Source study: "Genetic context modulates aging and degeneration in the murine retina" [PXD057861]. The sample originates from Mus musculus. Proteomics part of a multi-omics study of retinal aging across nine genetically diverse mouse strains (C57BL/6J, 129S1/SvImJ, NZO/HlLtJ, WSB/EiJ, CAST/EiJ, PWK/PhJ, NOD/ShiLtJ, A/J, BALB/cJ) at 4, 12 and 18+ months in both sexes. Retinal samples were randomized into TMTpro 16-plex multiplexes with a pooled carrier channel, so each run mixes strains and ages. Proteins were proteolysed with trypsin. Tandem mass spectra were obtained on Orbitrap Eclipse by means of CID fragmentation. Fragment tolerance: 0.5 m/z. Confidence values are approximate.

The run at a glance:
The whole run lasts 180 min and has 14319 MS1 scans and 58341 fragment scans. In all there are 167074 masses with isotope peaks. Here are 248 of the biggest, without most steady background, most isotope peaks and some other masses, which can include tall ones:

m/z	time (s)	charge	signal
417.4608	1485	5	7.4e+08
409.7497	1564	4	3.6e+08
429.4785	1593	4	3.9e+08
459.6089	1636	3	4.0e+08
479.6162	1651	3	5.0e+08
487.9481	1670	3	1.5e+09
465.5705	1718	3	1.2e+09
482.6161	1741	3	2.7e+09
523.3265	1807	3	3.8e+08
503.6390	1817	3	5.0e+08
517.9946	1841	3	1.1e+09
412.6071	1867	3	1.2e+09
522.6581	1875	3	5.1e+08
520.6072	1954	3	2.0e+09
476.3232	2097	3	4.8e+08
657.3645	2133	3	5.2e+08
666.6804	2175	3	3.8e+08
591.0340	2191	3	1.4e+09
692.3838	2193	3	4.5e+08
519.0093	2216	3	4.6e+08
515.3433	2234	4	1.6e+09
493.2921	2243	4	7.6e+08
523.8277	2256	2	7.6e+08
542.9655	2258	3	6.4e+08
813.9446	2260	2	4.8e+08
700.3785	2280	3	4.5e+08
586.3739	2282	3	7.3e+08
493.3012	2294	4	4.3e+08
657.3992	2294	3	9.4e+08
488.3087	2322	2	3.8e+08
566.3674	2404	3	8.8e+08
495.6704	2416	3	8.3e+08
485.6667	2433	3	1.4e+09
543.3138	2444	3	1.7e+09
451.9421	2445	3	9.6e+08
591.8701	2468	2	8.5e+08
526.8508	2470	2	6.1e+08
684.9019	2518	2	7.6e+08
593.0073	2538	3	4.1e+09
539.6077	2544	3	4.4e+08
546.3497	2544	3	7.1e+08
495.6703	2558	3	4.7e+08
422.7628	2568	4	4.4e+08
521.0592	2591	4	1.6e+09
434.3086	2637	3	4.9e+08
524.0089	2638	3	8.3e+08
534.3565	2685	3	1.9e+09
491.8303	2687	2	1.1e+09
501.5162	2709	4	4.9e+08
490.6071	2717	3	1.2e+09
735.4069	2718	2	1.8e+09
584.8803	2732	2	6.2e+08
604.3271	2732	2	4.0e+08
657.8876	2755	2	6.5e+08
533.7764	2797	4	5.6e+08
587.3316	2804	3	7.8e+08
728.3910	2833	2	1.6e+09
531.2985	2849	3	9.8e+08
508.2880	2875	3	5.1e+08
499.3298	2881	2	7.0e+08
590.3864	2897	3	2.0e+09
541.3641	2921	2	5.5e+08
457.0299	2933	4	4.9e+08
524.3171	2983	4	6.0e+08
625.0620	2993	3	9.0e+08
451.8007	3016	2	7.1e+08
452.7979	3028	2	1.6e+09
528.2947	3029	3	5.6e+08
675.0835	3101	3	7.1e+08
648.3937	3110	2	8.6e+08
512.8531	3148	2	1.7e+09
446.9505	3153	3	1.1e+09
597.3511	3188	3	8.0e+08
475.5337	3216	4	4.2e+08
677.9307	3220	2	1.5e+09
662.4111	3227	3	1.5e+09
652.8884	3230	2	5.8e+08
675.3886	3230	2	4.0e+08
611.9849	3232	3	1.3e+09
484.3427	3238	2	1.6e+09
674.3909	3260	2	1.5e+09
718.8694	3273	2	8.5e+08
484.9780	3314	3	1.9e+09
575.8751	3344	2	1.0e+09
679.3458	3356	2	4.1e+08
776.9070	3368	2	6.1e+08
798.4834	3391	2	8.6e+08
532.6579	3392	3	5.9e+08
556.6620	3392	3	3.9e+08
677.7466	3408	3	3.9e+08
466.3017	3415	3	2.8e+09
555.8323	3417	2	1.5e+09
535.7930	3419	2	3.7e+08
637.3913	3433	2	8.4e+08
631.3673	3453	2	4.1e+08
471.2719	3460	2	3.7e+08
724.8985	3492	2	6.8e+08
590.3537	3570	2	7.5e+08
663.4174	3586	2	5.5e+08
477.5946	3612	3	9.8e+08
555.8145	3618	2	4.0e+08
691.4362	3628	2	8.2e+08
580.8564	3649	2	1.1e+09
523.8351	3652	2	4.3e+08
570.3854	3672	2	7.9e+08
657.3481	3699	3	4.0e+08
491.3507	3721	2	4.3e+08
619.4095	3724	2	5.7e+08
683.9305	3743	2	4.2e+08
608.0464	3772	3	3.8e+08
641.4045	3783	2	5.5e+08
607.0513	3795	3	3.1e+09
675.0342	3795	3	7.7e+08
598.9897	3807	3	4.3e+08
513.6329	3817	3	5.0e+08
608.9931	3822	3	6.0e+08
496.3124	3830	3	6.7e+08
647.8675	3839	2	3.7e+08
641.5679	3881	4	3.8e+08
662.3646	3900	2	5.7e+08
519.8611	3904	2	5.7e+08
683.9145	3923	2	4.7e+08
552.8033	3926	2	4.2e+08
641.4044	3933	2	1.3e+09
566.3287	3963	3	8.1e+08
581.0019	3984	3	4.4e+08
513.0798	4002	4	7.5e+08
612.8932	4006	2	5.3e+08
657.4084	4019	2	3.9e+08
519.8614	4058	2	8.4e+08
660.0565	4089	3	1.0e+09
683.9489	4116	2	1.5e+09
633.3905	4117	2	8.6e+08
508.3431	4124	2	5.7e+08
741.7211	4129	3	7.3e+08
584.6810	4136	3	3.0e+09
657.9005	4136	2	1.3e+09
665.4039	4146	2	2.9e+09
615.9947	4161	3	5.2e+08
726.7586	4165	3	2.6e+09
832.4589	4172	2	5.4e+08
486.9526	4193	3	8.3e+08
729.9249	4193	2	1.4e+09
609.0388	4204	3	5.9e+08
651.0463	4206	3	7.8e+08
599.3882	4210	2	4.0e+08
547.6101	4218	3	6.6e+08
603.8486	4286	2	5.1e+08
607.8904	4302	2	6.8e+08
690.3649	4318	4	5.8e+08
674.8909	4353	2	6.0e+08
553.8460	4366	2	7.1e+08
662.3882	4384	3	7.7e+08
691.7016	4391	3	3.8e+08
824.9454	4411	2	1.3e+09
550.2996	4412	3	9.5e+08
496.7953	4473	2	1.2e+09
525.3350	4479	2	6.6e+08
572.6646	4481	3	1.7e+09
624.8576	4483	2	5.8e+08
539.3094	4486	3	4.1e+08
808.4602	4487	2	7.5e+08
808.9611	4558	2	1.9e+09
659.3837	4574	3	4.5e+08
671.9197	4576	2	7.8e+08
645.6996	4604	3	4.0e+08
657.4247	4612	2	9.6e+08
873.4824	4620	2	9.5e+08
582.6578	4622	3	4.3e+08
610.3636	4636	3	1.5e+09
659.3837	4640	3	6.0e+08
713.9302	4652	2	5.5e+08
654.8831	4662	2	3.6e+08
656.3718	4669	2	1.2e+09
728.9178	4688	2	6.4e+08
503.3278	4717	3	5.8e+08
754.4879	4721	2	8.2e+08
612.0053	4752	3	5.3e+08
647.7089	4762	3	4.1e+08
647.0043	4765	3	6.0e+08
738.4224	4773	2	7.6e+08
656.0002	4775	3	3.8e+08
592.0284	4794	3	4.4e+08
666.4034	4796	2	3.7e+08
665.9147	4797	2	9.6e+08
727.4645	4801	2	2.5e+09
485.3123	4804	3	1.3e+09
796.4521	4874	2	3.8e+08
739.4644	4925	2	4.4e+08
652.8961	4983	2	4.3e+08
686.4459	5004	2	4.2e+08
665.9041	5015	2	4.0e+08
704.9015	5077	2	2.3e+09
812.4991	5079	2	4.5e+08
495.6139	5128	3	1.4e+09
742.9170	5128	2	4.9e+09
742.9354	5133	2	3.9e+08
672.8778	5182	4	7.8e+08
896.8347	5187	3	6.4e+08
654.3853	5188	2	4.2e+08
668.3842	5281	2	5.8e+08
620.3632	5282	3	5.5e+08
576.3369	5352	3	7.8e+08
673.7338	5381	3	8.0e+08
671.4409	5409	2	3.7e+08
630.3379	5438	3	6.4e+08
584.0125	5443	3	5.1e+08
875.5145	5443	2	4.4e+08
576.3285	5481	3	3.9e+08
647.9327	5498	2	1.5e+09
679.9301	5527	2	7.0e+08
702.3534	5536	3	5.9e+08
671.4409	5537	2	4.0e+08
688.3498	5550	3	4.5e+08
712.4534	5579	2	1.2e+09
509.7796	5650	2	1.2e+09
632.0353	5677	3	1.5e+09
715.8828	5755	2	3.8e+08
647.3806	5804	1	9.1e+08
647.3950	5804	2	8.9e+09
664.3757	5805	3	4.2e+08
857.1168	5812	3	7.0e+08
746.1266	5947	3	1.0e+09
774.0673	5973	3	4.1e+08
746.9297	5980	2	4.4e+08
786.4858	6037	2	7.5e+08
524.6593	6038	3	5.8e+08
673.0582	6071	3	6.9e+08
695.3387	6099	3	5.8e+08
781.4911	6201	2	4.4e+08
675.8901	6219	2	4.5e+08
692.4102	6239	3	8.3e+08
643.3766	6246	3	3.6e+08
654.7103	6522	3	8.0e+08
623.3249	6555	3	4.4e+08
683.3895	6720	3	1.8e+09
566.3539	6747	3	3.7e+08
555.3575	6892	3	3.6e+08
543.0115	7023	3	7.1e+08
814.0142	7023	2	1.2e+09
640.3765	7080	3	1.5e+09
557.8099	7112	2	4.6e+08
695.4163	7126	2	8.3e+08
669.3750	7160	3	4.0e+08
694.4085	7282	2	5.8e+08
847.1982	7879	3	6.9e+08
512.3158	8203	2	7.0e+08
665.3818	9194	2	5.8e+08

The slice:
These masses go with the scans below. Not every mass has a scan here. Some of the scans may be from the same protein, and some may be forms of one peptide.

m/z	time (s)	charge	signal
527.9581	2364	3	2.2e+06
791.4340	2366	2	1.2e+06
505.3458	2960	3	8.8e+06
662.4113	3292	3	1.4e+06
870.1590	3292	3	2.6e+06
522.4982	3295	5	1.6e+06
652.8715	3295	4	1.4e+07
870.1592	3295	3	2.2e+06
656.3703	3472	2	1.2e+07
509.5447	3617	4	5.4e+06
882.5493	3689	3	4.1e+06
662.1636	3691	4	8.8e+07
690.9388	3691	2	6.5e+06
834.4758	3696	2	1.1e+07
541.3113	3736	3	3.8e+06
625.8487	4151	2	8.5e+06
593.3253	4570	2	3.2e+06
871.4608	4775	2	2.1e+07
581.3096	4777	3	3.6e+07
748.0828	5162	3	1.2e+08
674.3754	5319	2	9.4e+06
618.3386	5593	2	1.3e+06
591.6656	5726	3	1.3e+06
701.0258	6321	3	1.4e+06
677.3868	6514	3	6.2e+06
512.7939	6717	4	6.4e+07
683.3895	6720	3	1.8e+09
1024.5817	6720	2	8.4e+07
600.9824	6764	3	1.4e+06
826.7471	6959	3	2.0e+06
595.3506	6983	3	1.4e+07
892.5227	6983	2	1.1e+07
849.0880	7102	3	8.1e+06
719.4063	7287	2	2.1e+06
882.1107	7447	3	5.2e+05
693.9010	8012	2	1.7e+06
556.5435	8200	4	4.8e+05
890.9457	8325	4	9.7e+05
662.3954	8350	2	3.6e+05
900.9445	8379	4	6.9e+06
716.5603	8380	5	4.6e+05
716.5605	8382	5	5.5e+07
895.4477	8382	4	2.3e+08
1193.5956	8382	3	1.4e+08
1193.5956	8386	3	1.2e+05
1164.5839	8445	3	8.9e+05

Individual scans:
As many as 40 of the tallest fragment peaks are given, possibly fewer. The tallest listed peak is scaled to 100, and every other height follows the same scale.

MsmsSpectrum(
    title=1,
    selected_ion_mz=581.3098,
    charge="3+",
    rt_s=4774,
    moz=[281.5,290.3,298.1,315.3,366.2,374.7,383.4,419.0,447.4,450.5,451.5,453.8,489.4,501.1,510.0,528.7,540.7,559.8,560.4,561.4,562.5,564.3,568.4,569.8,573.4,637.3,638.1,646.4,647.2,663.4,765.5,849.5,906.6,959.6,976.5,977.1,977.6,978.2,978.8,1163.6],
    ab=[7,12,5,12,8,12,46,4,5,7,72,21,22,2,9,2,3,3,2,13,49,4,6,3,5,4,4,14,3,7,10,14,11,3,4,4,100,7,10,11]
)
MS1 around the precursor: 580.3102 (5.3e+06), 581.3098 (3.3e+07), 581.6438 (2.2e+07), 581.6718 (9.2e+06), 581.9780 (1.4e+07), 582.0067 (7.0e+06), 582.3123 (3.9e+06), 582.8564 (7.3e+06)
Sequence: [TMTpro]-QDDWGAWQK[TMTpro] (prob. 99%)
Peak annotations:
b6: 977.6
y1: 451.5
y2-NH3: 562.5
y3++: 383.4
b6++: 489.4
b5++: 453.8
b3-NH3 or b8++: 646.4
b4: 849.5
y2-H2O: 561.4
y2++: 290.3
b5: 906.6
b7: 1163.6
y3: 765.5
b3: 663.4
y5++: 447.4
b7-H2O++: 573.4
b8-H2O++: 637.3
y4++: 419.0
b6-H2O: 959.6
y6++: 540.7

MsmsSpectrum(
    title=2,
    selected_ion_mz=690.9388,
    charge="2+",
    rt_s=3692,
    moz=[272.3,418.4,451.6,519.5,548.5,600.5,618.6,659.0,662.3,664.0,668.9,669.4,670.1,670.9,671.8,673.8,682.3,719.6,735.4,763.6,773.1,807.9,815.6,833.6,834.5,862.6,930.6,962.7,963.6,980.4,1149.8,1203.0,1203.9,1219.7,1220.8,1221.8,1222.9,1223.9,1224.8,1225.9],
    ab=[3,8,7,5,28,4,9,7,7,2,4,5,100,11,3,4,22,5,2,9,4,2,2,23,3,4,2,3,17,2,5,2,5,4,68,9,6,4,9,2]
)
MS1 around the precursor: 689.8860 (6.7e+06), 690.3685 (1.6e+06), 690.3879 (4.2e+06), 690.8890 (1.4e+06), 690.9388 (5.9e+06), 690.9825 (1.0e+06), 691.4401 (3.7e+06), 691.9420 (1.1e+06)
Sequence: [TMTpro]-LTVTNPK[TMTpro] (prob. 99%)
Peak annotations:
y2: 548.5
b5: 833.6
prec-H2O++: 682.3
y6: 963.6
y4: 763.6
b3: 618.6
b1: 418.4
b4: 719.6
b2: 519.5
y5: 862.6
b3-H2O: 600.5
b5 isotope: 834.5
b5-H2O: 815.6
b6: 930.6

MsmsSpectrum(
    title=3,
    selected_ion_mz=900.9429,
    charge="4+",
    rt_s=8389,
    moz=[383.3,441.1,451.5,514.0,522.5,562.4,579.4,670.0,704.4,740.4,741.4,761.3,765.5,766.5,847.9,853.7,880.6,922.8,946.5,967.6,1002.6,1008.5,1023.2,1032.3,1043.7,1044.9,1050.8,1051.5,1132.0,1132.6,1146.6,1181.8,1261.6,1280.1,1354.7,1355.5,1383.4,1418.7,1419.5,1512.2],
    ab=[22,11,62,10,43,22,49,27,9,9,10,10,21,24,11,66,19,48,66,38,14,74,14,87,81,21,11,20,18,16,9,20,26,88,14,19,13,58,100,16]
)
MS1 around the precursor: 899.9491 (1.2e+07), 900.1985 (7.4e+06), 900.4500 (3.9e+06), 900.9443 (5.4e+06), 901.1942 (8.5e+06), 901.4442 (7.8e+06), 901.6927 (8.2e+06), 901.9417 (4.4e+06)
Sequence: [TMTpro]-SFVQNYPVVSIEDPFDQDDWGAWQK[TMTpro] with a sodium ion in place of a proton (+21.982 Da) (unlocalised) (prob. 40%)
Peak annotations:
y19++: 1280.1
y14++: 1032.3
b6: 1043.7
y1: 451.5
y2: 579.4
b6++: 522.5
y13++: 967.6
b9++: 670.0
b19++: 1261.6
b4: 766.5
y2-NH3: 562.4
y3++: 383.3
y3: 765.5
y17++: 1181.8
b5: 880.6
y16++: 1132.0
y14-H2O++: 1023.2
b20++: 1354.7
b21++: 1383.4
b17++: 1146.6

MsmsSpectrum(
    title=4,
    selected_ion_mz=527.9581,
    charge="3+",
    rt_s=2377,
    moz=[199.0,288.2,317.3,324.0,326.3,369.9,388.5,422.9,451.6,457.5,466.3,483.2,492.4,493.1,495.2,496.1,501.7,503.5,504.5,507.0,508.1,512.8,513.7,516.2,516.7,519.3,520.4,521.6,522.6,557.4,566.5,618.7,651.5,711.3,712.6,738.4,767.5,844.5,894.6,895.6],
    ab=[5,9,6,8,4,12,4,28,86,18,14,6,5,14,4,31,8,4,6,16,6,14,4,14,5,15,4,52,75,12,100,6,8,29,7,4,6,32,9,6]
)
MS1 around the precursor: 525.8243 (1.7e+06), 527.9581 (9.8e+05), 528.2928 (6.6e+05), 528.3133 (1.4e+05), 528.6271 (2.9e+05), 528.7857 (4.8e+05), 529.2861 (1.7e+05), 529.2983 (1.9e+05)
Sequence: [TMTpro]-SEPPESEAK[TMTpro] (prob. 99%)
Peak annotations:
b8++: 566.5
y1: 451.6
y2: 522.6
b2: 521.6
b5: 844.5
b5++: 422.9
b6-H2O++: 457.5
b6++: 466.3
y4++: 369.9
b8-H2O++: 557.4
y3: 651.5
b3: 618.7
y6++: 483.2
b2-H2O: 503.5

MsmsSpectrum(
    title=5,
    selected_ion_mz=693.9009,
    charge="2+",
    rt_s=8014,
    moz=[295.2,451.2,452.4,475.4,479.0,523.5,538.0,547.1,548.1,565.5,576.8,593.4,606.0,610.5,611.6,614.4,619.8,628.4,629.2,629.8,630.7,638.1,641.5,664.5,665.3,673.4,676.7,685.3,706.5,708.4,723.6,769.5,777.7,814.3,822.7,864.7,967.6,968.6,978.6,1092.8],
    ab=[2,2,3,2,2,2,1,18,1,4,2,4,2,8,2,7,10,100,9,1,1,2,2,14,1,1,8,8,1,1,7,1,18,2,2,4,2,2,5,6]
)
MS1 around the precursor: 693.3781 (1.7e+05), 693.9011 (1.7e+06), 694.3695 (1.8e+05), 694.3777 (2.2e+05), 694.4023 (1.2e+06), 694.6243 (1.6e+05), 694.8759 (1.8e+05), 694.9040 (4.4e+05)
Sequence: [TMTpro]-FIVLSNNYL (prob. 99%)
Peak annotations:
b4: 777.7
b3: 664.5
prec-H2O++: 685.3
y5: 610.5
y6: 723.6
b7: 1092.8
b6: 978.6
b2: 565.5
b5: 864.7
y5-NH3: 593.4
b1: 452.4
y5 isotope: 611.6
y4: 523.5
y2: 295.2
b3 isotope: 665.3

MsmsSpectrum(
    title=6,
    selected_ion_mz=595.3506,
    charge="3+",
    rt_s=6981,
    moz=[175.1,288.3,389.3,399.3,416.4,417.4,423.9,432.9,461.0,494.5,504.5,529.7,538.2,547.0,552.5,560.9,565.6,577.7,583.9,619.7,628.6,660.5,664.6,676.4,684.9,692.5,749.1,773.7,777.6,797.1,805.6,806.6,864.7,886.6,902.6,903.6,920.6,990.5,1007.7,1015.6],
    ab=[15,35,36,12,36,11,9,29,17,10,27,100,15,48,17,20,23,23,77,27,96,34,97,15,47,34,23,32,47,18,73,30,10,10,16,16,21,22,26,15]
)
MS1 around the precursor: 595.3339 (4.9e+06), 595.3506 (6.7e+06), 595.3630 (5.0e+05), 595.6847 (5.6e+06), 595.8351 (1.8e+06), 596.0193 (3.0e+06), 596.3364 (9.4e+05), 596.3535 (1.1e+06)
Relative to scan 5, the neutral mass is about 397.24 Da heavier. Shared peaks include that scan's b2, b3, b4 and b5. Moved by the same mass: scan 5's y2 to 692.5 (y5 here), y4 to 920.6 (y7 here), y5 to 1007.7 (y8 here).
Sequence: [TMTpro]-FIVLSNNYLQIR (prob. 99%)
Peak annotations:
b3: 664.6
b8++: 628.6
b11++: 805.6
b7++: 547.0
b9++: 684.9
b4: 777.6
y3: 416.4
y2: 288.3
y5: 692.5
b5++: 432.9
b8-H2O++: 619.7
y8++: 504.5
y8: 1007.7
b10++: 749.1
b2: 565.6
y7: 920.6
y9++: 560.9
y7++: 461.0
b7-H2O++: 538.2
y1: 175.1
y3-NH3: 399.3
y3 isotope: 417.4
b5: 864.7

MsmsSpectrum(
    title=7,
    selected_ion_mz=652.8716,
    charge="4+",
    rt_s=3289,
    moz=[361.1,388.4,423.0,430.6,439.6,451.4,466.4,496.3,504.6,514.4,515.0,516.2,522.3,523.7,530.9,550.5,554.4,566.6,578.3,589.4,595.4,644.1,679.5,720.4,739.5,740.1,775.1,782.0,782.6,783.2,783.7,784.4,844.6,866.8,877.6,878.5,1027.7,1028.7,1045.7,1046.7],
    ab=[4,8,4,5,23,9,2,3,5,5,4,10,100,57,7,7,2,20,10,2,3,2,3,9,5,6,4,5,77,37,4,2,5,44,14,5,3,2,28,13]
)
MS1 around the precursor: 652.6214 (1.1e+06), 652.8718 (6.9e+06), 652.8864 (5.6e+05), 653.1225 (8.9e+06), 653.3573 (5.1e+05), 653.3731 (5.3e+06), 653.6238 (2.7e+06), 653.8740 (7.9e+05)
Relative to scan 4, this peptide measures about 1026.60 Da heavier. Recurring here: that scan's b5, b8++ and y1.
Sequence: [TMTpro]-SEPPESEAK[TMTpro]PAPTEVK[TMTpro] (prob. 99%)
Peak annotations:
b9++: 782.6
y7++: 523.7
b11++: 866.8
y7: 1045.7
y5++: 439.6
b8++: 566.6
y5: 877.6
y7 isotope: 1046.7
y1: 451.4
y2: 550.5
y5 isotope: 878.5
y8++: 739.5
b5: 844.6
y9++: 775.1
y7-H2O: 1027.7
y3: 679.5

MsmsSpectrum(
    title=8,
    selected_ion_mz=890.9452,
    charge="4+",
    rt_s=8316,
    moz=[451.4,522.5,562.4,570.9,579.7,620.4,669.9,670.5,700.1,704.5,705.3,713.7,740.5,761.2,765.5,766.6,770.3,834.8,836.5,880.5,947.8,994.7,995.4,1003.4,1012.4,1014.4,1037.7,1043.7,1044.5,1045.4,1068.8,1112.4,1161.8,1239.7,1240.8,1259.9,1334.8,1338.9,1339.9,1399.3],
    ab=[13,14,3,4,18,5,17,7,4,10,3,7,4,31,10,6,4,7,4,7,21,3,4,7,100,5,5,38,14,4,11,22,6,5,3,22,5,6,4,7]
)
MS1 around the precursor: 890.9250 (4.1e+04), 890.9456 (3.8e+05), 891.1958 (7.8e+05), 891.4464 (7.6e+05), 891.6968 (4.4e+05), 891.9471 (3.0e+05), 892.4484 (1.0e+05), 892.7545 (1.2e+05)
Sequence: [TMTpro]-SFVQNYPVVSIEDPFD[Dehydrated]QDDWGAWQK[TMTpro] (prob. 20%); else [TMTpro]-SFVQNYPVVSIEDPFDQD[Dehydrated]DWGAWQK[TMTpro] (prob. 20%); else [TMTpro]-SFVQNYPVVSIEDPFDQDD[Dehydrated]WGAWQK[TMTpro] (prob. 20%); else [TMTpro]-SFVQNYPVVSIED[Dehydrated]PFDQDDWGAWQK[TMTpro] (prob. 15%)
Peak annotations (best match):
y14++: 1012.4
b6: 1043.7
y16++: 1112.4
y19++: 1259.9
y13++: 947.8
y2: 579.7
b9++: 669.9
b6 isotope: 1044.5
b6++ or b2-NH3: 522.5
y1: 451.4
y15++: 1068.8
y3: 765.5
b5: 880.5
b12++: 834.8
y17++: 1161.8
b9: 1338.9
b8: 1239.7
b20++: 1334.8
b15++: 1014.4
b9 isotope: 1339.9
y4: 836.5
y2-NH3: 562.4
b8 isotope: 1240.8

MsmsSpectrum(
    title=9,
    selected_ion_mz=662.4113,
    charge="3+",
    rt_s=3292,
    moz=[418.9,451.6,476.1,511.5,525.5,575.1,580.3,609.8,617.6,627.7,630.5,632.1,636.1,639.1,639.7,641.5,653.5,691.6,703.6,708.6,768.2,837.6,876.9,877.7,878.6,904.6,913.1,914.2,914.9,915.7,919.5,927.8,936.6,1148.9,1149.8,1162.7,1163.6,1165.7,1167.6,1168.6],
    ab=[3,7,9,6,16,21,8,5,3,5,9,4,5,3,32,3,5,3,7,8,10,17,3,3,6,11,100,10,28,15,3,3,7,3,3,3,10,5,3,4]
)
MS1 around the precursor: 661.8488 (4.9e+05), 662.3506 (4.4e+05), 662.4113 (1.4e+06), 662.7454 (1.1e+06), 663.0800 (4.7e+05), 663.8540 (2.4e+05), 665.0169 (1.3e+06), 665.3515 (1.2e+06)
Sequence: [TMTpro]-K[TMTpro]VNVVEQEK[TMTpro] (prob. 99%)
Peak annotations:
b6++: 639.7
b5++: 575.1
y4: 837.6
b4++: 525.5
b8++: 768.2
b6-H2O++: 630.5
b3++: 476.1
y3: 708.6
y1: 451.6
y5: 936.6
b7++: 703.6
b5: 1148.9
b2++: 418.9

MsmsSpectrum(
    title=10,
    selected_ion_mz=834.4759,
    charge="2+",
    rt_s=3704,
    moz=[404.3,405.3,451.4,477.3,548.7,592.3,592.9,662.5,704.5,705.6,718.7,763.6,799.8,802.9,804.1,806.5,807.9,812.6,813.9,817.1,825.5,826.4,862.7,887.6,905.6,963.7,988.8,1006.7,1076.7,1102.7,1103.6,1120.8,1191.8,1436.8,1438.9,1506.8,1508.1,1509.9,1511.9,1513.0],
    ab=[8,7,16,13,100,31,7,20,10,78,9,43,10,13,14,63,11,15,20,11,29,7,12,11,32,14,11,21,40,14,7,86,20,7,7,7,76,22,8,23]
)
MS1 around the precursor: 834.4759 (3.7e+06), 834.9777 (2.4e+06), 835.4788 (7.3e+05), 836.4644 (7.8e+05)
Compared with scan 2, this peptide measures about 287.07 Da heavier. Recurring here: that scan's y2, y4, y5 and y6. Shifted by that mass: scan 2's b1 to 705.6 (b4 here), b2 to 806.5 (b5 here), b3 to 905.6 (b6 here), b4 to 1006.7 (b7 here), b5 to 1120.8 (b8 here).
Sequence: [TMTpro]-GDDLTVTNPK[TMTpro] (prob. 99%)
Peak annotations:
y2: 548.7
b8: 1120.8
b4: 705.6
b5: 806.5
y4: 763.6
y7: 1076.7
b6: 905.6
b3: 592.3
prec-H2O++: 825.5
b7: 1006.7
y8: 1191.8
y3: 662.5
y1: 451.4
b8-H2O: 1102.7
y6: 963.7
b2: 477.3
y5: 862.7
b6-H2O: 887.6
b7-H2O: 988.8
b8-H2O isotope: 1103.6

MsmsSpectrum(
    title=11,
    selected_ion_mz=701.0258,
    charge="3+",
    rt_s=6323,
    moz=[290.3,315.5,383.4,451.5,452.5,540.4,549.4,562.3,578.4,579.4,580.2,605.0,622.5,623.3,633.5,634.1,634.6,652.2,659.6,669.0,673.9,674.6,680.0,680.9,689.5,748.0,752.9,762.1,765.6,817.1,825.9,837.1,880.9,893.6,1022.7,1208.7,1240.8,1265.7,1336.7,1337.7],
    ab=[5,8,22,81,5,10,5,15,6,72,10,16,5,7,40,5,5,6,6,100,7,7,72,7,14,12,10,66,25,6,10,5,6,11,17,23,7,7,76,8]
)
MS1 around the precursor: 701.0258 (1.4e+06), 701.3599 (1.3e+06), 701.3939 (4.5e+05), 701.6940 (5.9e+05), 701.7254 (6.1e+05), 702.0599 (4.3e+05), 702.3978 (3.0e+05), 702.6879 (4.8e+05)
Relative to scan 1, the neutral mass is about 359.15 Da heavier. Shared peaks include scan 1's y1, y2++, y3, y3++ and y6++. Shifted by that mass, divided by the ion's charge: that scan's b3 to 1022.7 (b6 here), b4 to 1208.7 (b7 here), b5 to 1265.7 (b8 here), b5++ to 633.5 (b8++ here), b6 to 1336.7 (b9 here).
Sequence: [TMTpro]-PFDQDDWGAWQK[TMTpro] (prob. 99%)
Peak annotations:
b9++: 669.0
y1: 451.5
b9: 1336.7
y2: 579.4
b10++: 762.1
b8++: 633.5
y3: 765.6
b7: 1208.7
y3++: 383.4
b6: 1022.7
b7++: 605.0
y5: 893.6
b10-H2O++: 752.9
b11++: 825.9
y6++: 540.4
b9 isotope: 1337.7
b8: 1265.7
b11-H2O++: 817.1
b2: 549.4
y2++: 290.3
y1 isotope: 452.5

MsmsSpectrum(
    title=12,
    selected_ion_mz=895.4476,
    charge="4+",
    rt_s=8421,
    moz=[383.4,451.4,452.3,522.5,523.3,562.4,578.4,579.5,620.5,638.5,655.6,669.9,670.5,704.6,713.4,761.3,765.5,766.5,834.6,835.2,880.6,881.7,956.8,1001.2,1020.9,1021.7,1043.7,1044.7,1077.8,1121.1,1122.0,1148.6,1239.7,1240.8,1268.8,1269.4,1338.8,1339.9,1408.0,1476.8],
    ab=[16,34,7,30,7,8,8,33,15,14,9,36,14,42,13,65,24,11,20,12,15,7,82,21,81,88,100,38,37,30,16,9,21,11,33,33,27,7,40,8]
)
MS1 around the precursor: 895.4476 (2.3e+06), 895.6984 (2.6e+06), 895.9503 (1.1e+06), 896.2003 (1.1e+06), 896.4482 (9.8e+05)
Against scan 11, the neutral mass is about 1477.71 Da heavier. The peaks in common include scan 11's y1, y2, y3 and y3++. Moved by the same mass, divided by the ion's charge: scan 11's b9++ to 1408.0 (b22++ here).
Sequence: [TMTpro]-SFVQNYPVVSIEDPFDQDDWGAWQK[TMTpro] (prob. 99%)
Peak annotations:
b6: 1043.7
y13++: 956.8
y14++: 1020.9
b22++: 1408.0
b6 isotope: 1044.7
y15++: 1077.8
b9++: 669.9
y1: 451.4
y2: 579.5
y19++: 1268.8
b6++: 522.5
y16++: 1121.1
b9: 1338.8
y3: 765.5
b8: 1239.7
b12++: 834.6
y3++: 383.4
b3-H2O: 620.5
b5: 880.6
b3: 638.5
b10++: 713.4
b8 isotope: 1240.8
y8++: 655.6
b5 isotope: 881.7
b9 isotope: 1339.9
y1 isotope: 452.3

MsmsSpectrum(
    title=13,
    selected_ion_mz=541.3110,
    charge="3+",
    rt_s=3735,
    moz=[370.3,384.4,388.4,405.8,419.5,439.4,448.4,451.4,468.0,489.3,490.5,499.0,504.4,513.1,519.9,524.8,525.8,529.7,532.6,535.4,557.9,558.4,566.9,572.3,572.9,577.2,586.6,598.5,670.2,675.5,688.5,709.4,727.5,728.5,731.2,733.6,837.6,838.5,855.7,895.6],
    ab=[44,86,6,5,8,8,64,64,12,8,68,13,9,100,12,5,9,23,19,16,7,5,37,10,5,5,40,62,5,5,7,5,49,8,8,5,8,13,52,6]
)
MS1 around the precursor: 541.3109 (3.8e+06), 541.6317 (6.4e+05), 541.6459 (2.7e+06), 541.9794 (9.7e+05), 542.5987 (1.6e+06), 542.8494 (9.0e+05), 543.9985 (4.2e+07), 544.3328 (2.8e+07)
Sequence: [TMTpro]-NAPT[Dehydrated]PQEFK[TMTpro] (prob. 80%)
Peak annotations:
b7++: 513.1
b5++: 384.4
b2: 490.5
b6++: 448.4
y1: 451.4
y2: 598.5
y4: 855.7
y3: 727.5
b8++: 586.6
y7++: 566.9
prec-H2O+++: 535.4
y5-H2O++: 468.0
y4-H2O: 837.6
b6-H2O++: 439.4
y3 isotope: 728.5
b6: 895.6
y3-H2O: 709.4

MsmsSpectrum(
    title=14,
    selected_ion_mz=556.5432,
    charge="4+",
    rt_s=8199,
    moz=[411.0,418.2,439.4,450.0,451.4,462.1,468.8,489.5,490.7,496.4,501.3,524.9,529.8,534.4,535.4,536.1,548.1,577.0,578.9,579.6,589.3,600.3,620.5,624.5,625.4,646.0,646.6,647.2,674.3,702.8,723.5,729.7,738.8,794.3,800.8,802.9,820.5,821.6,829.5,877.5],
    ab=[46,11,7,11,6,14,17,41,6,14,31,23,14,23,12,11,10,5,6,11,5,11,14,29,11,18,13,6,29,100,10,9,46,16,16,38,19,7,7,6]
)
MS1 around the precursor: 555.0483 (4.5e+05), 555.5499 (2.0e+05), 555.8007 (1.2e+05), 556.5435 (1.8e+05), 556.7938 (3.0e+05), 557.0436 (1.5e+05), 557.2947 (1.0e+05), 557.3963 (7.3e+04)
Sequence: unknown

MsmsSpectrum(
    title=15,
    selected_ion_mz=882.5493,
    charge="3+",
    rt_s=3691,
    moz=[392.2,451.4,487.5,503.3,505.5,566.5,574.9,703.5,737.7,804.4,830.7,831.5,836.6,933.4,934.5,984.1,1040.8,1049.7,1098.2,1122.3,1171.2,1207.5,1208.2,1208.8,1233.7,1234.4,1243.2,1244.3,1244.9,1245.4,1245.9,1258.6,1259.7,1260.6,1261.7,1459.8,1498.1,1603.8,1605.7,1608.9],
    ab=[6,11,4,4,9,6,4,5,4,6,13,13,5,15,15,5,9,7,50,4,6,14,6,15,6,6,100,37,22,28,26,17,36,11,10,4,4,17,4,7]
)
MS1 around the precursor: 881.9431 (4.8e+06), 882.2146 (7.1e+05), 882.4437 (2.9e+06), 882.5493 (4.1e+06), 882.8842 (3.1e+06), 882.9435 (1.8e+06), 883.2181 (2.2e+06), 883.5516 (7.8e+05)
Compared with scan 9, this peptide measures about 660.41 Da heavier. The peaks in common include scan 9's b5++, b7++ and y1. Shifted by that mass, divided by the ion's charge: scan 9's b8++ to 1098.2 (b11++ here), y4 to 1498.1 (y7 here).
Sequence: [TMTpro]-K[TMTpro]VNVVEQEK[TMTpro]IDK[TMTpro] (prob. 99%)
Peak annotations:
b11++: 1098.2
b6-H2O: 1259.7
b3-NH3: 933.4
y1: 451.4
b6-H2O isotope: 1260.6
b10++: 1040.8
b4: 1049.7
y2: 566.5
b9++: 984.1
b7++: 703.5
b2: 836.6
y7: 1498.1
b1: 737.7
b5++: 574.9

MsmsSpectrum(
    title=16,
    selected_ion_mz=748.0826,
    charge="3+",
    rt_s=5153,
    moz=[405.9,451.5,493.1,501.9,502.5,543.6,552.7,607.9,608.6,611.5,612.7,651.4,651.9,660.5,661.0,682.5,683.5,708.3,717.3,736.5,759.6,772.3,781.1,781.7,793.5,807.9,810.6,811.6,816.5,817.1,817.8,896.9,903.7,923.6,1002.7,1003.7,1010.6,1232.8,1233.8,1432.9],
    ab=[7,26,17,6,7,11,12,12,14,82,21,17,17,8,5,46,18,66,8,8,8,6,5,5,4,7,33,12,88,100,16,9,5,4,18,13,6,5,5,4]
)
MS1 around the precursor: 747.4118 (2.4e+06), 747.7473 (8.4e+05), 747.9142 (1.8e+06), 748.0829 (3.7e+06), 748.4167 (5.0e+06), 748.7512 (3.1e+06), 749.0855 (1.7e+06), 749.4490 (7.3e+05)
Sequence: [TMTpro]-VNQIGSVTESLQAC[Carbamidomethyl]K[TMTpro] (prob. 50%); else [TMTpro]-VNQIGSVTESIQAC[Carbamidomethyl]K[TMTpro] (prob. 50%)
Peak annotations (best match):
b13++ or b5: 816.5
y2: 611.5
b11-H2O++: 708.3
y3: 682.5
y4: 810.6
y1: 451.5
y2 isotope: 612.7
y3 isotope: 683.5
b7: 1002.7
b7-H2O++: 493.1
b10-H2O++: 651.4
b7 isotope: 1003.7
y4 isotope: 811.6
b8++: 552.7
b9-H2O++: 607.9
b8-H2O++: 543.6
b14++: 896.9
b11++: 717.3
b4: 759.6
b10++: 660.5
y4++: 405.9
y6: 1010.6
b7++: 501.9
b9: 1232.8
b9 isotope: 1233.8
b12++: 781.1
b6: 903.7
y5: 923.6
b11: 1432.9
y4-NH3: 793.5

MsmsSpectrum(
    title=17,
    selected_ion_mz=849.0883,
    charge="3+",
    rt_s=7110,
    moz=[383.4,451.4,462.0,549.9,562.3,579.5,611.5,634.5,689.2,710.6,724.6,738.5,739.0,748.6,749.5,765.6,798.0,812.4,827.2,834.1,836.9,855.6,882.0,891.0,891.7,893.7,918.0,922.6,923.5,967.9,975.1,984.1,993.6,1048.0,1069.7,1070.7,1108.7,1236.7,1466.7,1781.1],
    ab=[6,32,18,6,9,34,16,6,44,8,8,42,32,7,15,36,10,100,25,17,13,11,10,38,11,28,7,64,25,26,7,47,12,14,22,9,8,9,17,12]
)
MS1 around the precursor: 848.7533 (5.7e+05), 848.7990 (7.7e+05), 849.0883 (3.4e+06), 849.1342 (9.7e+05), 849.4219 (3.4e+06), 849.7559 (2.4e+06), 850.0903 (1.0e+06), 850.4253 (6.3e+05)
Compared with scan 11, this peptide measures about 444.19 Da heavier. Recurring here: that scan's y1, y2, y3, y3++ and y5. Shifted by that mass, divided by the ion's charge: that scan's b2 to 993.6 (b6 here), b6 to 1466.7 (b10 here), b7++ to 827.2 (b11++ here), b8++ to 855.6 (b12++ here), b9 to 1781.1 (b13 here).
Sequence: [TMTpro]-SIEDPFDQDDWGAWQK[TMTpro] (prob. 99%)
Peak annotations:
b14++: 984.1
b13++: 891.0
y3: 765.6
y2: 579.5
y1: 451.4
y5: 893.7
b11++: 827.2
b10: 1466.7
b4: 749.5
b15++: 1048.0
b13: 1781.1
b6: 993.6
b12++: 855.6
b13-H2O++: 882.0
b8: 1236.7
b7: 1108.7
y9-H2O++: 710.6
y3-NH3: 748.6
b14-H2O++: 975.1
b3: 634.5
y3++: 383.4

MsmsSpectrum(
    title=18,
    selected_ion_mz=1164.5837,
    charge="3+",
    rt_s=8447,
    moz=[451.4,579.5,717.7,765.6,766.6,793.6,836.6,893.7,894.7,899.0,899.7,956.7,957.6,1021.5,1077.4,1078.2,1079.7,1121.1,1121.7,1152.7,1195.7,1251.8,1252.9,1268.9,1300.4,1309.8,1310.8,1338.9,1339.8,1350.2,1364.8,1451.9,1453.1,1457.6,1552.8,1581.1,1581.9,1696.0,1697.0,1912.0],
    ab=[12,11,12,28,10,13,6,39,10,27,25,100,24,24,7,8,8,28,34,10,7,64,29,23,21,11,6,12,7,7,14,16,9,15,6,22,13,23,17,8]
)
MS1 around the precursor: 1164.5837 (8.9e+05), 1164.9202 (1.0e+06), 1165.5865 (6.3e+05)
Relative to scan 12, this peptide measures about 87.03 Da lighter. Recurring here: scan 12's y1, y2, y3, y15++, y16++ and y19++. Moved by the same mass: that scan's b5 to 793.6 (b4 here), b8 to 1152.7 (b7 here), b9 to 1251.8 (b8 here).
Sequence: [TMTpro]-FVQNYPVVSIEDPFDQDDWGAWQK[TMTpro] (prob. 99%)
Peak annotations:
b5 or y13++: 956.7
b8: 1251.8
y5: 893.7
b8 isotope: 1252.9
y16++: 1121.1
y3: 765.6
y12++: 899.0
y19++: 1268.9
b12: 1696.0
b11: 1581.1
b19++: 1300.4
b12 isotope: 1697.0
b10: 1451.9
b22++: 1457.6
b11 isotope: 1581.9
b4: 793.6
b9: 1338.9
y1: 451.4
y2: 579.5
y8: 1309.8
y5 isotope: 894.7
b7: 1152.7
y3 isotope: 766.6
y6: 1079.7
y13: 1912.0
b9 isotope: 1339.8
y15++: 1077.4
y20++: 1350.2
y10: 1552.8
y4: 836.6

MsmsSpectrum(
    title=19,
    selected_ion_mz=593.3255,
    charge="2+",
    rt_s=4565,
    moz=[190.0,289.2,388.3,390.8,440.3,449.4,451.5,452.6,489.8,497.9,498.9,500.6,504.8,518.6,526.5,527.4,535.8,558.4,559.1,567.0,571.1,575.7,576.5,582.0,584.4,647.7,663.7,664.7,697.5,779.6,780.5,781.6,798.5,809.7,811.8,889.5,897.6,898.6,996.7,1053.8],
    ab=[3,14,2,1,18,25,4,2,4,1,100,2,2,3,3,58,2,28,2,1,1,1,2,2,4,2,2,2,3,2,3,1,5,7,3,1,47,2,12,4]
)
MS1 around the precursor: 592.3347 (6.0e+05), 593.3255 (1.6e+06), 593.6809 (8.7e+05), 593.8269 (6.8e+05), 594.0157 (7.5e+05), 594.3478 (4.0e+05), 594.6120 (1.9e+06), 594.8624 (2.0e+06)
Sequence: [TMTpro]-FSSATVVGN (prob. 99%)
Peak annotations:
b6: 897.6
y3: 289.2
b7: 996.7
b5: 798.5
b8: 1053.8
prec-H2O++: 584.4
b5-H2O: 780.5
b4: 697.5
b6 isotope: 898.6
b5-H2O isotope: 781.6

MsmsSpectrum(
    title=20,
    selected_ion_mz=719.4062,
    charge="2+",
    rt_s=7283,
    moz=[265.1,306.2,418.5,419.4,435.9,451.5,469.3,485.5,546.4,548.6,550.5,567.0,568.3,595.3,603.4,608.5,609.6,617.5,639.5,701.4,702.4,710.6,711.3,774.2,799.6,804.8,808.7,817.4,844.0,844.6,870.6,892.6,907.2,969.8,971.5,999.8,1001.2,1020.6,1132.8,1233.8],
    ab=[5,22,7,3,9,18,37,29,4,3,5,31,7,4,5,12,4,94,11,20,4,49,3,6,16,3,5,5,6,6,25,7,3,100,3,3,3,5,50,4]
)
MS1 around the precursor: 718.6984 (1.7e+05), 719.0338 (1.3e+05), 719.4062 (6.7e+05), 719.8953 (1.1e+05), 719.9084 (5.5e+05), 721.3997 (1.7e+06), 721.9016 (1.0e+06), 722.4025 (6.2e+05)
Sequence: [TMTpro]-LQGPVAVYTW (prob. 99%)
Peak annotations:
b7: 969.8
b8: 1132.8
prec-H2O++: 710.6
y3: 469.3
b6: 870.6
y2: 306.2
y3-H2O: 451.5
b5: 799.6
y5: 639.5
y4: 568.3
b1: 418.5
y8: 892.6
y9: 1020.6
b3: 603.4
b2: 546.4
b9: 1233.8
b1 isotope: 419.4

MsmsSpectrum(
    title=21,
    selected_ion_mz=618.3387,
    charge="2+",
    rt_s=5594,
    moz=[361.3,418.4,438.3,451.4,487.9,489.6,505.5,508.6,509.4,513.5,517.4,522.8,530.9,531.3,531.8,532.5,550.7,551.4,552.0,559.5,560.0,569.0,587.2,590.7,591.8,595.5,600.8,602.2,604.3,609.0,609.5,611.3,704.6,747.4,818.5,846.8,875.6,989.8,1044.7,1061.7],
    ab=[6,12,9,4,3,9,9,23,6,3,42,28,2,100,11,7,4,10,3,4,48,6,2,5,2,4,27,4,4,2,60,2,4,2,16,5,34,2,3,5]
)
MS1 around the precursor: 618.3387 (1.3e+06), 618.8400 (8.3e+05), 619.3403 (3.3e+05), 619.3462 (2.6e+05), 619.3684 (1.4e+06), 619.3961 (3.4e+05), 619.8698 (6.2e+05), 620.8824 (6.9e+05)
Sequence: [TMTpro]-LAQSNGWGV (prob. 99%)
Peak annotations:
prec-H2O++: 609.5
b6: 875.6
y8 or b5: 818.5
b1 or y4: 418.4
b2: 489.6
y3: 361.3
b7: 1061.7
b4: 704.6
b7-NH3: 1044.7
y7: 747.4

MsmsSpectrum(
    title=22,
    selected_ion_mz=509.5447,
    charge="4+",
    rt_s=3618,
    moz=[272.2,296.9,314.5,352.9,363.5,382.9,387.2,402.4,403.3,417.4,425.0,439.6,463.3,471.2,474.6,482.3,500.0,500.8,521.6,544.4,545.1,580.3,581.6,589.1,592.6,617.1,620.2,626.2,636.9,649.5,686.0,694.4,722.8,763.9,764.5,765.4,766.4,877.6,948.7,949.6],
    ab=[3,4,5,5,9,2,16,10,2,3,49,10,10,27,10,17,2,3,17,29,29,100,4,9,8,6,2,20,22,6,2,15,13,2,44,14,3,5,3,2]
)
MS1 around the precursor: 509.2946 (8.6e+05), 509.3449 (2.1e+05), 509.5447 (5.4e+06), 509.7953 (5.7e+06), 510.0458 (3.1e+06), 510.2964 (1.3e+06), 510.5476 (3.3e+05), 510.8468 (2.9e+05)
Sequence: [TMTpro]-TDAGDIAFHVK[TMTpro]PR (prob. 99%)
Peak annotations:
y7++: 580.3
y8+++: 425.0
b5: 764.5
y6++ or y12+++: 544.4
y5++: 471.2
y8++: 636.9
y10+++: 482.3
b2: 521.6
y7+++: 387.2
y9++: 694.4
b5 isotope: 765.4
y10++: 722.8
b6++: 439.6
y4++: 402.4
y9+++: 463.3
y6+++: 363.5
b11+++: 589.1
b3: 592.6
b9++: 617.1
b4: 649.5
y3++: 352.9
b6: 877.6
y2: 272.2
b7: 948.7
b7 isotope: 949.6

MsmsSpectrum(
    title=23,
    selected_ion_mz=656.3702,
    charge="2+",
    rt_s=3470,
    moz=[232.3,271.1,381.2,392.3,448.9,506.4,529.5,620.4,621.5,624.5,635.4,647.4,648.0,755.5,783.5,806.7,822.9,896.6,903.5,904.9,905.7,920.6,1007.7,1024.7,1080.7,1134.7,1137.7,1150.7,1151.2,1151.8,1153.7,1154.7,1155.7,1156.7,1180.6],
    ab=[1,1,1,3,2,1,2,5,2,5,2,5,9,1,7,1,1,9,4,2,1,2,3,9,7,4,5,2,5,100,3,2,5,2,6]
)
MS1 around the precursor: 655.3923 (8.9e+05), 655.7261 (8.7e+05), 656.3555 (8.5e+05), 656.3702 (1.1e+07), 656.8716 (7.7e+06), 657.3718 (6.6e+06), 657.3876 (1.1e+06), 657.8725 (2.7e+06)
Sequence: [TMTpro]-SNNYLQIR (prob. 99%)
Peak annotations:
b6: 1024.7
b5: 896.6
b4: 783.5
b7: 1137.7
prec-H2O++: 647.4
b3: 620.4
y7-NH3: 903.5
b6-NH3: 1007.7
b1: 392.3
y7: 920.6
b3 isotope: 621.5

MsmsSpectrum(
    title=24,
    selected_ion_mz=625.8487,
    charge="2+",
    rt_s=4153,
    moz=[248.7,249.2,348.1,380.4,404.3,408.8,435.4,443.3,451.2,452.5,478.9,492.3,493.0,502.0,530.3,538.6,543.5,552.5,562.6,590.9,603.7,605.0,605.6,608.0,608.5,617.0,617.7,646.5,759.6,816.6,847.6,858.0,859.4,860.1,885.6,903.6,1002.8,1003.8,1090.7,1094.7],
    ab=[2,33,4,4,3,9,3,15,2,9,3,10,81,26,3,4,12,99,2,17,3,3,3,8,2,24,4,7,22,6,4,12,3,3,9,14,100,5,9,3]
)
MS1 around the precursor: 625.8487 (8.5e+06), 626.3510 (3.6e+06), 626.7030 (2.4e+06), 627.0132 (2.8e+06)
Sequence: [TMTpro]-VNQIGSVTE (prob. 99%)
Peak annotations:
b7: 1002.8
y2: 249.2
prec-H2O++: 617.0
b4: 759.6
b6: 903.6
y5: 492.3
b6-H2O: 885.6
b3: 646.5
b5: 816.6
b7 isotope: 1003.8
y8: 847.6
y4: 435.4
b1: 404.3
y6: 605.6

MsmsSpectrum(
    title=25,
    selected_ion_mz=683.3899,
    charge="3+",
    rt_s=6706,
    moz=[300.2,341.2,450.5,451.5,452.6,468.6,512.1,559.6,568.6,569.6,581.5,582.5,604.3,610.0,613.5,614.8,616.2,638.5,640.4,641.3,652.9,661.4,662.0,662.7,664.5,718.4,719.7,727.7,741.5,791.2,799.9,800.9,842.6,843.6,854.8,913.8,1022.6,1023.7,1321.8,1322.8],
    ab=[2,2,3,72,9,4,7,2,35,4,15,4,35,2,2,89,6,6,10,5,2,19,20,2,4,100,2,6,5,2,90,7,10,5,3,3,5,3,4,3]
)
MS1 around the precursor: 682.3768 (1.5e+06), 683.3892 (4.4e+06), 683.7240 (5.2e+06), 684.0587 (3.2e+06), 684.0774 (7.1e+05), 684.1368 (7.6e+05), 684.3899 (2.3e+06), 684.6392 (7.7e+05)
Sequence: [TMTpro]-YITPDQLADLYK[TMTpro] (prob. 99%)
Peak annotations:
b10++: 718.4
b11++: 799.9
y2: 614.8
y1: 451.5
b7++: 568.6
b8++: 604.3
b9++: 661.4
b2: 581.5
y4: 842.6
y1 isotope: 452.6
b6++: 512.1
y3: 727.7
y4 isotope: 843.6
b6: 1022.6
b1: 468.6
b2 isotope: 582.5
b3-H2O: 664.5
b9: 1321.8
y5: 913.8
b9 isotope: 1322.8
b6 isotope: 1023.7

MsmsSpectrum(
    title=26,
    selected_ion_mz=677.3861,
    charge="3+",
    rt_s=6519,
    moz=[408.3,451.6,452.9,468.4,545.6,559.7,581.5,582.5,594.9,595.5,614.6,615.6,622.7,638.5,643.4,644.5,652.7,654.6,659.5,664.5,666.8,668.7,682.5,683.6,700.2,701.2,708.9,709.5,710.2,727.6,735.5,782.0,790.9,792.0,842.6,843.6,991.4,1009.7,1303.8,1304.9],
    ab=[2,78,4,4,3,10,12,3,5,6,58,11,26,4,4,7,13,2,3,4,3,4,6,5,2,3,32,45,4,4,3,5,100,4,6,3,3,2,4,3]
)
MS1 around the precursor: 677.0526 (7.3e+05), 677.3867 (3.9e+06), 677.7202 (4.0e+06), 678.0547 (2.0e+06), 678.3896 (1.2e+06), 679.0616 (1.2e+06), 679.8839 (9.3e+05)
Relative to scan 25, the neutral mass is about 18.01 Da lighter. Shared peaks include scan 25's b1, b2, y1, y2, y3 and y4. Shifted by that mass, divided by the ion's charge: scan 25's b7++ to 559.7, b8++ to 594.9, b9 to 1303.8, b9++ to 652.7, b10++ to 708.9.
Sequence: [TMTpro]-YITPD[Dehydrated]QLADLYK[TMTpro] (prob. 55%); else [TMTpro]-YIT[Dehydrated]PDQLADLYK[TMTpro] (prob. 30%)
Peak annotations (best match):
b11++: 790.9
y1: 451.6
y2: 614.6
b10++: 708.9
b9++: 652.7
b2: 581.5
y2 isotope: 615.6
b7++: 559.7
b3: 682.5
y4: 842.6
b8++: 594.9
y3: 727.6
b9: 1303.8
b9-H2O++: 643.4
b3-H2O: 664.5
b1: 468.4
y4 isotope: 843.6
b9 isotope: 1304.9
b2 isotope: 582.5
a3: 654.6
y6-NH3: 1009.7

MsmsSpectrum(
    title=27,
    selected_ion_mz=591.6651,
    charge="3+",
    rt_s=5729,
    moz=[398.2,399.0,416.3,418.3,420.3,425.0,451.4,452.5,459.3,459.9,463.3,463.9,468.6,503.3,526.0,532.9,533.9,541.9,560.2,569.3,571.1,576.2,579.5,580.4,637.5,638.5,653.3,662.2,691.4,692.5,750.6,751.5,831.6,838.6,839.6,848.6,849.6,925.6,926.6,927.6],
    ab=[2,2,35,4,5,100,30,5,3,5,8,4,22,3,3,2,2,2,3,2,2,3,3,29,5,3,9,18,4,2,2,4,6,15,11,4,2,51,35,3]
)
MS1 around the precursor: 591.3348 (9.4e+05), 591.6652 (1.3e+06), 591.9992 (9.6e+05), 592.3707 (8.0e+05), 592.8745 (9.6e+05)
Sequence: [TMTpro]-ISWFSPNGEK[TMTpro] (prob. 99%)
Peak annotations:
y5++: 425.0
b5: 925.6
b5 isotope: 926.6
y1: 451.4
y2: 580.4
y6++: 468.6
b9++: 662.2
b4: 838.6
b9-H2O++ or b9-NH3++: 653.3
b5++: 463.3
y3: 637.5
y1 isotope: 452.5
b3: 691.4
y5: 848.6
y4: 751.5
b1: 418.3
y3 isotope: 638.5
y5 isotope: 849.6
y7++: 541.9
b3 isotope: 692.5

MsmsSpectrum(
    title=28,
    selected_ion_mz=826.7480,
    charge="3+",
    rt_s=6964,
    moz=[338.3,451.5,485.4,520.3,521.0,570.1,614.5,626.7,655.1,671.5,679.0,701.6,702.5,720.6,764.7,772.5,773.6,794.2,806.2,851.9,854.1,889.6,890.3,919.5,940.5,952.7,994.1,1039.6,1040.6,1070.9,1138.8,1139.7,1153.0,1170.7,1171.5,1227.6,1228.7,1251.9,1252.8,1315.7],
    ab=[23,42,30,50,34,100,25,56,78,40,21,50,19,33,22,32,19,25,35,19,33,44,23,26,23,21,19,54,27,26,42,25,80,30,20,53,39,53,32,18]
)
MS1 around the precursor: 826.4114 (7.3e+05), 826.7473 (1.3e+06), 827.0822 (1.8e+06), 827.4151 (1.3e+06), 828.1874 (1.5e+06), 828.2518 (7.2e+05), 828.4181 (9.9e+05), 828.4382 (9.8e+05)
Sequence: [TMTpro]-AGYTDQVVIGMD[Dehydrated]VAASEFYR (prob. 55%)
Peak annotations:
b19++: 1153.0
b10++: 655.1
y9 or b7: 1039.6
b9: 1251.9
y11: 1227.6
y5: 701.6
b15++: 889.6
b8: 1138.8
y11 isotope: 1228.7
b14++: 854.1
y13++ or b11++: 720.6
b9 isotope: 1252.8
y6: 772.5
y10: 1170.7
y3: 485.4
b18++: 1070.9
b8 isotope: 1139.7
y4 or y11++: 614.5
b6: 940.5
y2: 338.3
y5 isotope: 702.5
y6 isotope: 773.6

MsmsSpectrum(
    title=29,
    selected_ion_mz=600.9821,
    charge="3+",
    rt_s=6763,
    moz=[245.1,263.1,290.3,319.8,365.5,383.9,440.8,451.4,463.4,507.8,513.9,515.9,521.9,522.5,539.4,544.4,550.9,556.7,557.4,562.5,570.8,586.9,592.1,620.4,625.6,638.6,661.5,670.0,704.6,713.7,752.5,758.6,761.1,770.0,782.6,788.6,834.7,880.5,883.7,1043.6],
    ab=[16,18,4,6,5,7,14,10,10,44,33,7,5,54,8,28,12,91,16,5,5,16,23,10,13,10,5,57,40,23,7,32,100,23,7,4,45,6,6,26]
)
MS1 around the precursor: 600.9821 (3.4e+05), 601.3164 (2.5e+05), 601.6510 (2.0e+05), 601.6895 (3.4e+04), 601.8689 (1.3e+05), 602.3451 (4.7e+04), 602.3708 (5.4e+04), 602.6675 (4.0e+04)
Compared with scan 12, this peptide measures about 1777.84 Da lighter. Recurring here: scan 12's b3, b5, b6, b6++, b9++, b10++ and b12++.
Sequence: [TMTpro]-SFVQNYPVVSIED (prob. 99%)
Peak annotations:
b11-H2O++: 761.1
b9++: 670.0
b6++: 522.5
b12++: 834.7
b10-H2O++: 704.6
y7: 758.6
y5-H2O: 544.4
b6: 1043.6
b10++: 713.7
b11++: 770.0
y2: 263.1
y2-H2O: 245.1
b5++: 440.8
b8++ or b3-H2O: 620.4
y4: 463.4
b3: 638.6
b2: 539.4
b4++: 383.9
b3++: 319.8
b5: 880.5
y6: 661.5
b7++: 570.8

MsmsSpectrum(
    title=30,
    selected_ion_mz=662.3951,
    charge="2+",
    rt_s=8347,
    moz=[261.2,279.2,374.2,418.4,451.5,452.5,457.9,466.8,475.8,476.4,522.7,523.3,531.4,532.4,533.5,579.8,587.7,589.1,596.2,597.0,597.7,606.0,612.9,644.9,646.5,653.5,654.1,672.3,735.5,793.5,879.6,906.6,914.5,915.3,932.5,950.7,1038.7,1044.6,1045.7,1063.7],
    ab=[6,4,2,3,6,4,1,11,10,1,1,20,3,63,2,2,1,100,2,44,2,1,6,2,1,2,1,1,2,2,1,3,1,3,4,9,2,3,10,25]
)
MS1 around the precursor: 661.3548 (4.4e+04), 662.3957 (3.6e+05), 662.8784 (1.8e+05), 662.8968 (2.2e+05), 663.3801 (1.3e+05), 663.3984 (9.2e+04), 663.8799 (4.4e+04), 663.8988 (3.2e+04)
Sequence: [TMTpro]-IIGFGSALLE (prob. 99%)
Peak annotations:
y5: 532.4
b8: 1063.7
b8-H2O: 1045.7
b7: 950.7
y2: 261.2
b7-H2O: 932.5
b2: 531.4
y9: 906.6
b1: 418.4
prec-H2O++: 653.5
b4: 735.5
y3: 374.2
y5 isotope: 533.5
b6: 879.6

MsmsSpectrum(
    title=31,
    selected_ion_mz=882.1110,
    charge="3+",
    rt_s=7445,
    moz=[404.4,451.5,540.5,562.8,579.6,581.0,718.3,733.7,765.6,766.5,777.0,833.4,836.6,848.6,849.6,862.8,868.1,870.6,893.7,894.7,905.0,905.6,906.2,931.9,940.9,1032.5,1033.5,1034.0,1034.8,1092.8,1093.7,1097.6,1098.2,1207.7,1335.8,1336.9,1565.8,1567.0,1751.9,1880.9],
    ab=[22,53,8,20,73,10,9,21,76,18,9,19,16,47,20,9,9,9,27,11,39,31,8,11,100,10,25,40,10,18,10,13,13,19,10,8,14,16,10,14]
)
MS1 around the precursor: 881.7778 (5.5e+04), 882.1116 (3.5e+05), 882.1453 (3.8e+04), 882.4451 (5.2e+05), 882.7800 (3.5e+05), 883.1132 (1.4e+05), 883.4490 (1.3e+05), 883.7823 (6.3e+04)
Relative to scan 17, the neutral mass is about 99.07 Da heavier. Recurring here: scan 17's y1, y2, y3 and y5. Shifted by that mass: scan 17's b3 to 733.7 (b4 here), b4 to 848.6 (b5 here), b6 to 1092.8 (b7 here), b7 to 1207.7 (b8 here), b8 to 1335.8 (b9 here).
Sequence: [TMTpro]-VSIEDPFDQDDWGAWQK[TMTpro] (prob. 99%)
Peak annotations:
b14++: 940.9
y3: 765.6
y2: 579.6
y1: 451.5
b5: 848.6
b13++: 905.0
y5: 893.7
b15++: 1033.5
b1: 404.4
b4: 733.7
b5 isotope: 849.6
b8: 1207.7
y3 isotope: 766.5
b7: 1092.8
b11 isotope: 1567.0
y4: 836.6
b11: 1565.8
b16++: 1097.6
y5 isotope: 894.7
b14-H2O++: 931.9
b9: 1335.8
b12: 1751.9
b7 isotope: 1093.7
y10++: 777.0
y6++: 540.5
b9 isotope: 1336.9

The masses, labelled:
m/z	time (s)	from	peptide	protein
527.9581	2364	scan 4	[TMTpro]-SEPPESEAK[TMTpro]	Ncam1
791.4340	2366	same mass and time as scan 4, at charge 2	[TMTpro]-SEPPESEAK[TMTpro]	Ncam1
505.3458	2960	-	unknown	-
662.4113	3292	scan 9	[TMTpro]-K[TMTpro]VNVVEQEK[TMTpro]	Eno1
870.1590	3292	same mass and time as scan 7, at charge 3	[TMTpro]-SEPPESEAK[TMTpro]PAPTEVK[TMTpro]	Ncam1
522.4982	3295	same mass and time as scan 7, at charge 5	[TMTpro]-SEPPESEAK[TMTpro]PAPTEVK[TMTpro]	Ncam1
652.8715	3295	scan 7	[TMTpro]-SEPPESEAK[TMTpro]PAPTEVK[TMTpro]	Ncam1
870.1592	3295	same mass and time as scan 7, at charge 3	[TMTpro]-SEPPESEAK[TMTpro]PAPTEVK[TMTpro]	Ncam1
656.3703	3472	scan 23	[TMTpro]-SNNYLQIR	Ncam1
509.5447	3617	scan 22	[TMTpro]-TDAGDIAFHVK[TMTpro]PR	Grifin
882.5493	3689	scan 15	[TMTpro]-K[TMTpro]VNVVEQEK[TMTpro]IDK[TMTpro]	Eno1
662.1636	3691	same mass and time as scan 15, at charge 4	[TMTpro]-K[TMTpro]VNVVEQEK[TMTpro]IDK[TMTpro]	Eno1
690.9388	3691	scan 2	[TMTpro]-LTVTNPK[TMTpro]	Eno1 (or a close relative)
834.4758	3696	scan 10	[TMTpro]-GDDLTVTNPK[TMTpro]	Eno1 (or a close relative)
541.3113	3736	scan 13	[TMTpro]-NAPT[Dehydrated]PQEFK[TMTpro] (uncertain)	Ncam1, if the peptide is right
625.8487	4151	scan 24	[TMTpro]-VNQIGSVTE	Eno1 (or a close relative)
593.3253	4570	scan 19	[TMTpro]-FSSATVVGN	Grifin
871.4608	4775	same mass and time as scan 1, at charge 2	[TMTpro]-QDDWGAWQK[TMTpro]	Eno1
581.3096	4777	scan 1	[TMTpro]-QDDWGAWQK[TMTpro]	Eno1
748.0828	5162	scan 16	[TMTpro]-VNQIGSVTESLQAC[Carbamidomethyl]K[TMTpro] (I or L uncertain)	Eno1 (or a close relative)
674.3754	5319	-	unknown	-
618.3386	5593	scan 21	[TMTpro]-LAQSNGWGV	Eno1 (or a close relative)
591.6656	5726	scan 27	[TMTpro]-ISWFSPNGEK[TMTpro]	Ncam1
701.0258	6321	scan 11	[TMTpro]-PFDQDDWGAWQK[TMTpro]	Eno1
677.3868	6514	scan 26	[TMTpro]-YITPD[Dehydrated]QLADLYK[TMTpro] (site uncertain)	Eno1
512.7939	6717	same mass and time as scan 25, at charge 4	[TMTpro]-YITPDQLADLYK[TMTpro]	Eno1
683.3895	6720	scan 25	[TMTpro]-YITPDQLADLYK[TMTpro]	Eno1
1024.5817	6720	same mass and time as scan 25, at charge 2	[TMTpro]-YITPDQLADLYK[TMTpro]	Eno1
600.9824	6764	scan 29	[TMTpro]-SFVQNYPVVSIED	Eno1
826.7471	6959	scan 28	[TMTpro]-AGYTDQVVIGMD[Dehydrated]VAASEFYR (uncertain)	Eno1, if the peptide is right
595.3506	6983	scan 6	[TMTpro]-FIVLSNNYLQIR	Ncam1
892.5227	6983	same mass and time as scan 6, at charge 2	[TMTpro]-FIVLSNNYLQIR	Ncam1
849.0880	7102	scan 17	[TMTpro]-SIEDPFDQDDWGAWQK[TMTpro]	Eno1
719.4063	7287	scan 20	[TMTpro]-LQGPVAVYTW	Ncam1
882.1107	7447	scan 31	[TMTpro]-VSIEDPFDQDDWGAWQK[TMTpro]	Eno1
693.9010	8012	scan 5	[TMTpro]-FIVLSNNYL	Ncam1
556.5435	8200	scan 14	unknown	-
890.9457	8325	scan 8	[TMTpro]-SFVQNYPVVSIEDPFD[Dehydrated]QDDWGAWQK[TMTpro] (only a guess)	Eno1, if the peptide is right
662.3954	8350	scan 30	[TMTpro]-IIGFGSALLE	Ap2a2
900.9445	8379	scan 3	[TMTpro]-SFVQNYPVVSIEDPFDQDDWGAWQK[TMTpro] plus a sodium ion in place of a proton (+21.982 Da), site not determined (only a guess)	Eno1, if the peptide is right
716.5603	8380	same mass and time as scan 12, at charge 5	[TMTpro]-SFVQNYPVVSIEDPFDQDDWGAWQK[TMTpro]	Eno1
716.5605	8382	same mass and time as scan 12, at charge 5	[TMTpro]-SFVQNYPVVSIEDPFDQDDWGAWQK[TMTpro]	Eno1
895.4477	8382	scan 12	[TMTpro]-SFVQNYPVVSIEDPFDQDDWGAWQK[TMTpro]	Eno1
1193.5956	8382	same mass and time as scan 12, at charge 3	[TMTpro]-SFVQNYPVVSIEDPFDQDDWGAWQK[TMTpro]	Eno1
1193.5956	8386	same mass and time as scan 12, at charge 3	[TMTpro]-SFVQNYPVVSIEDPFDQDDWGAWQK[TMTpro]	Eno1
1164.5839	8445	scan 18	[TMTpro]-FVQNYPVVSIEDPFDQDDWGAWQK[TMTpro]	Eno1

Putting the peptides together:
- Scans 1, 2, 9, 10, 11, 12, 15, 16, 17, 18, 21, 24, 25, 26, 29 and 31: 15 peptides of Alpha-enolase (Eno1, P17182). These scans cover residues 81-92, 270-306, 317-326 and 344-367 of its 434 residues. 5 of the peptides could also come from a close relative. Scans 3, 8 and 28 may belong here too.
- Scans 4, 5, 6, 7, 20, 23 and 27: 7 peptides of Neural cell adhesion molecule 1 (Ncam1, P13595). These scans cover residues 52-61, 166-177, 409-418 and 1084-1099 of its 1115 residues. Scan 13 may belong here too.
- Scans 19 and 22: 2 peptides of Grifin (Grifin, Q9D1U0). These scans cover residues 38-59 of its 144 residues.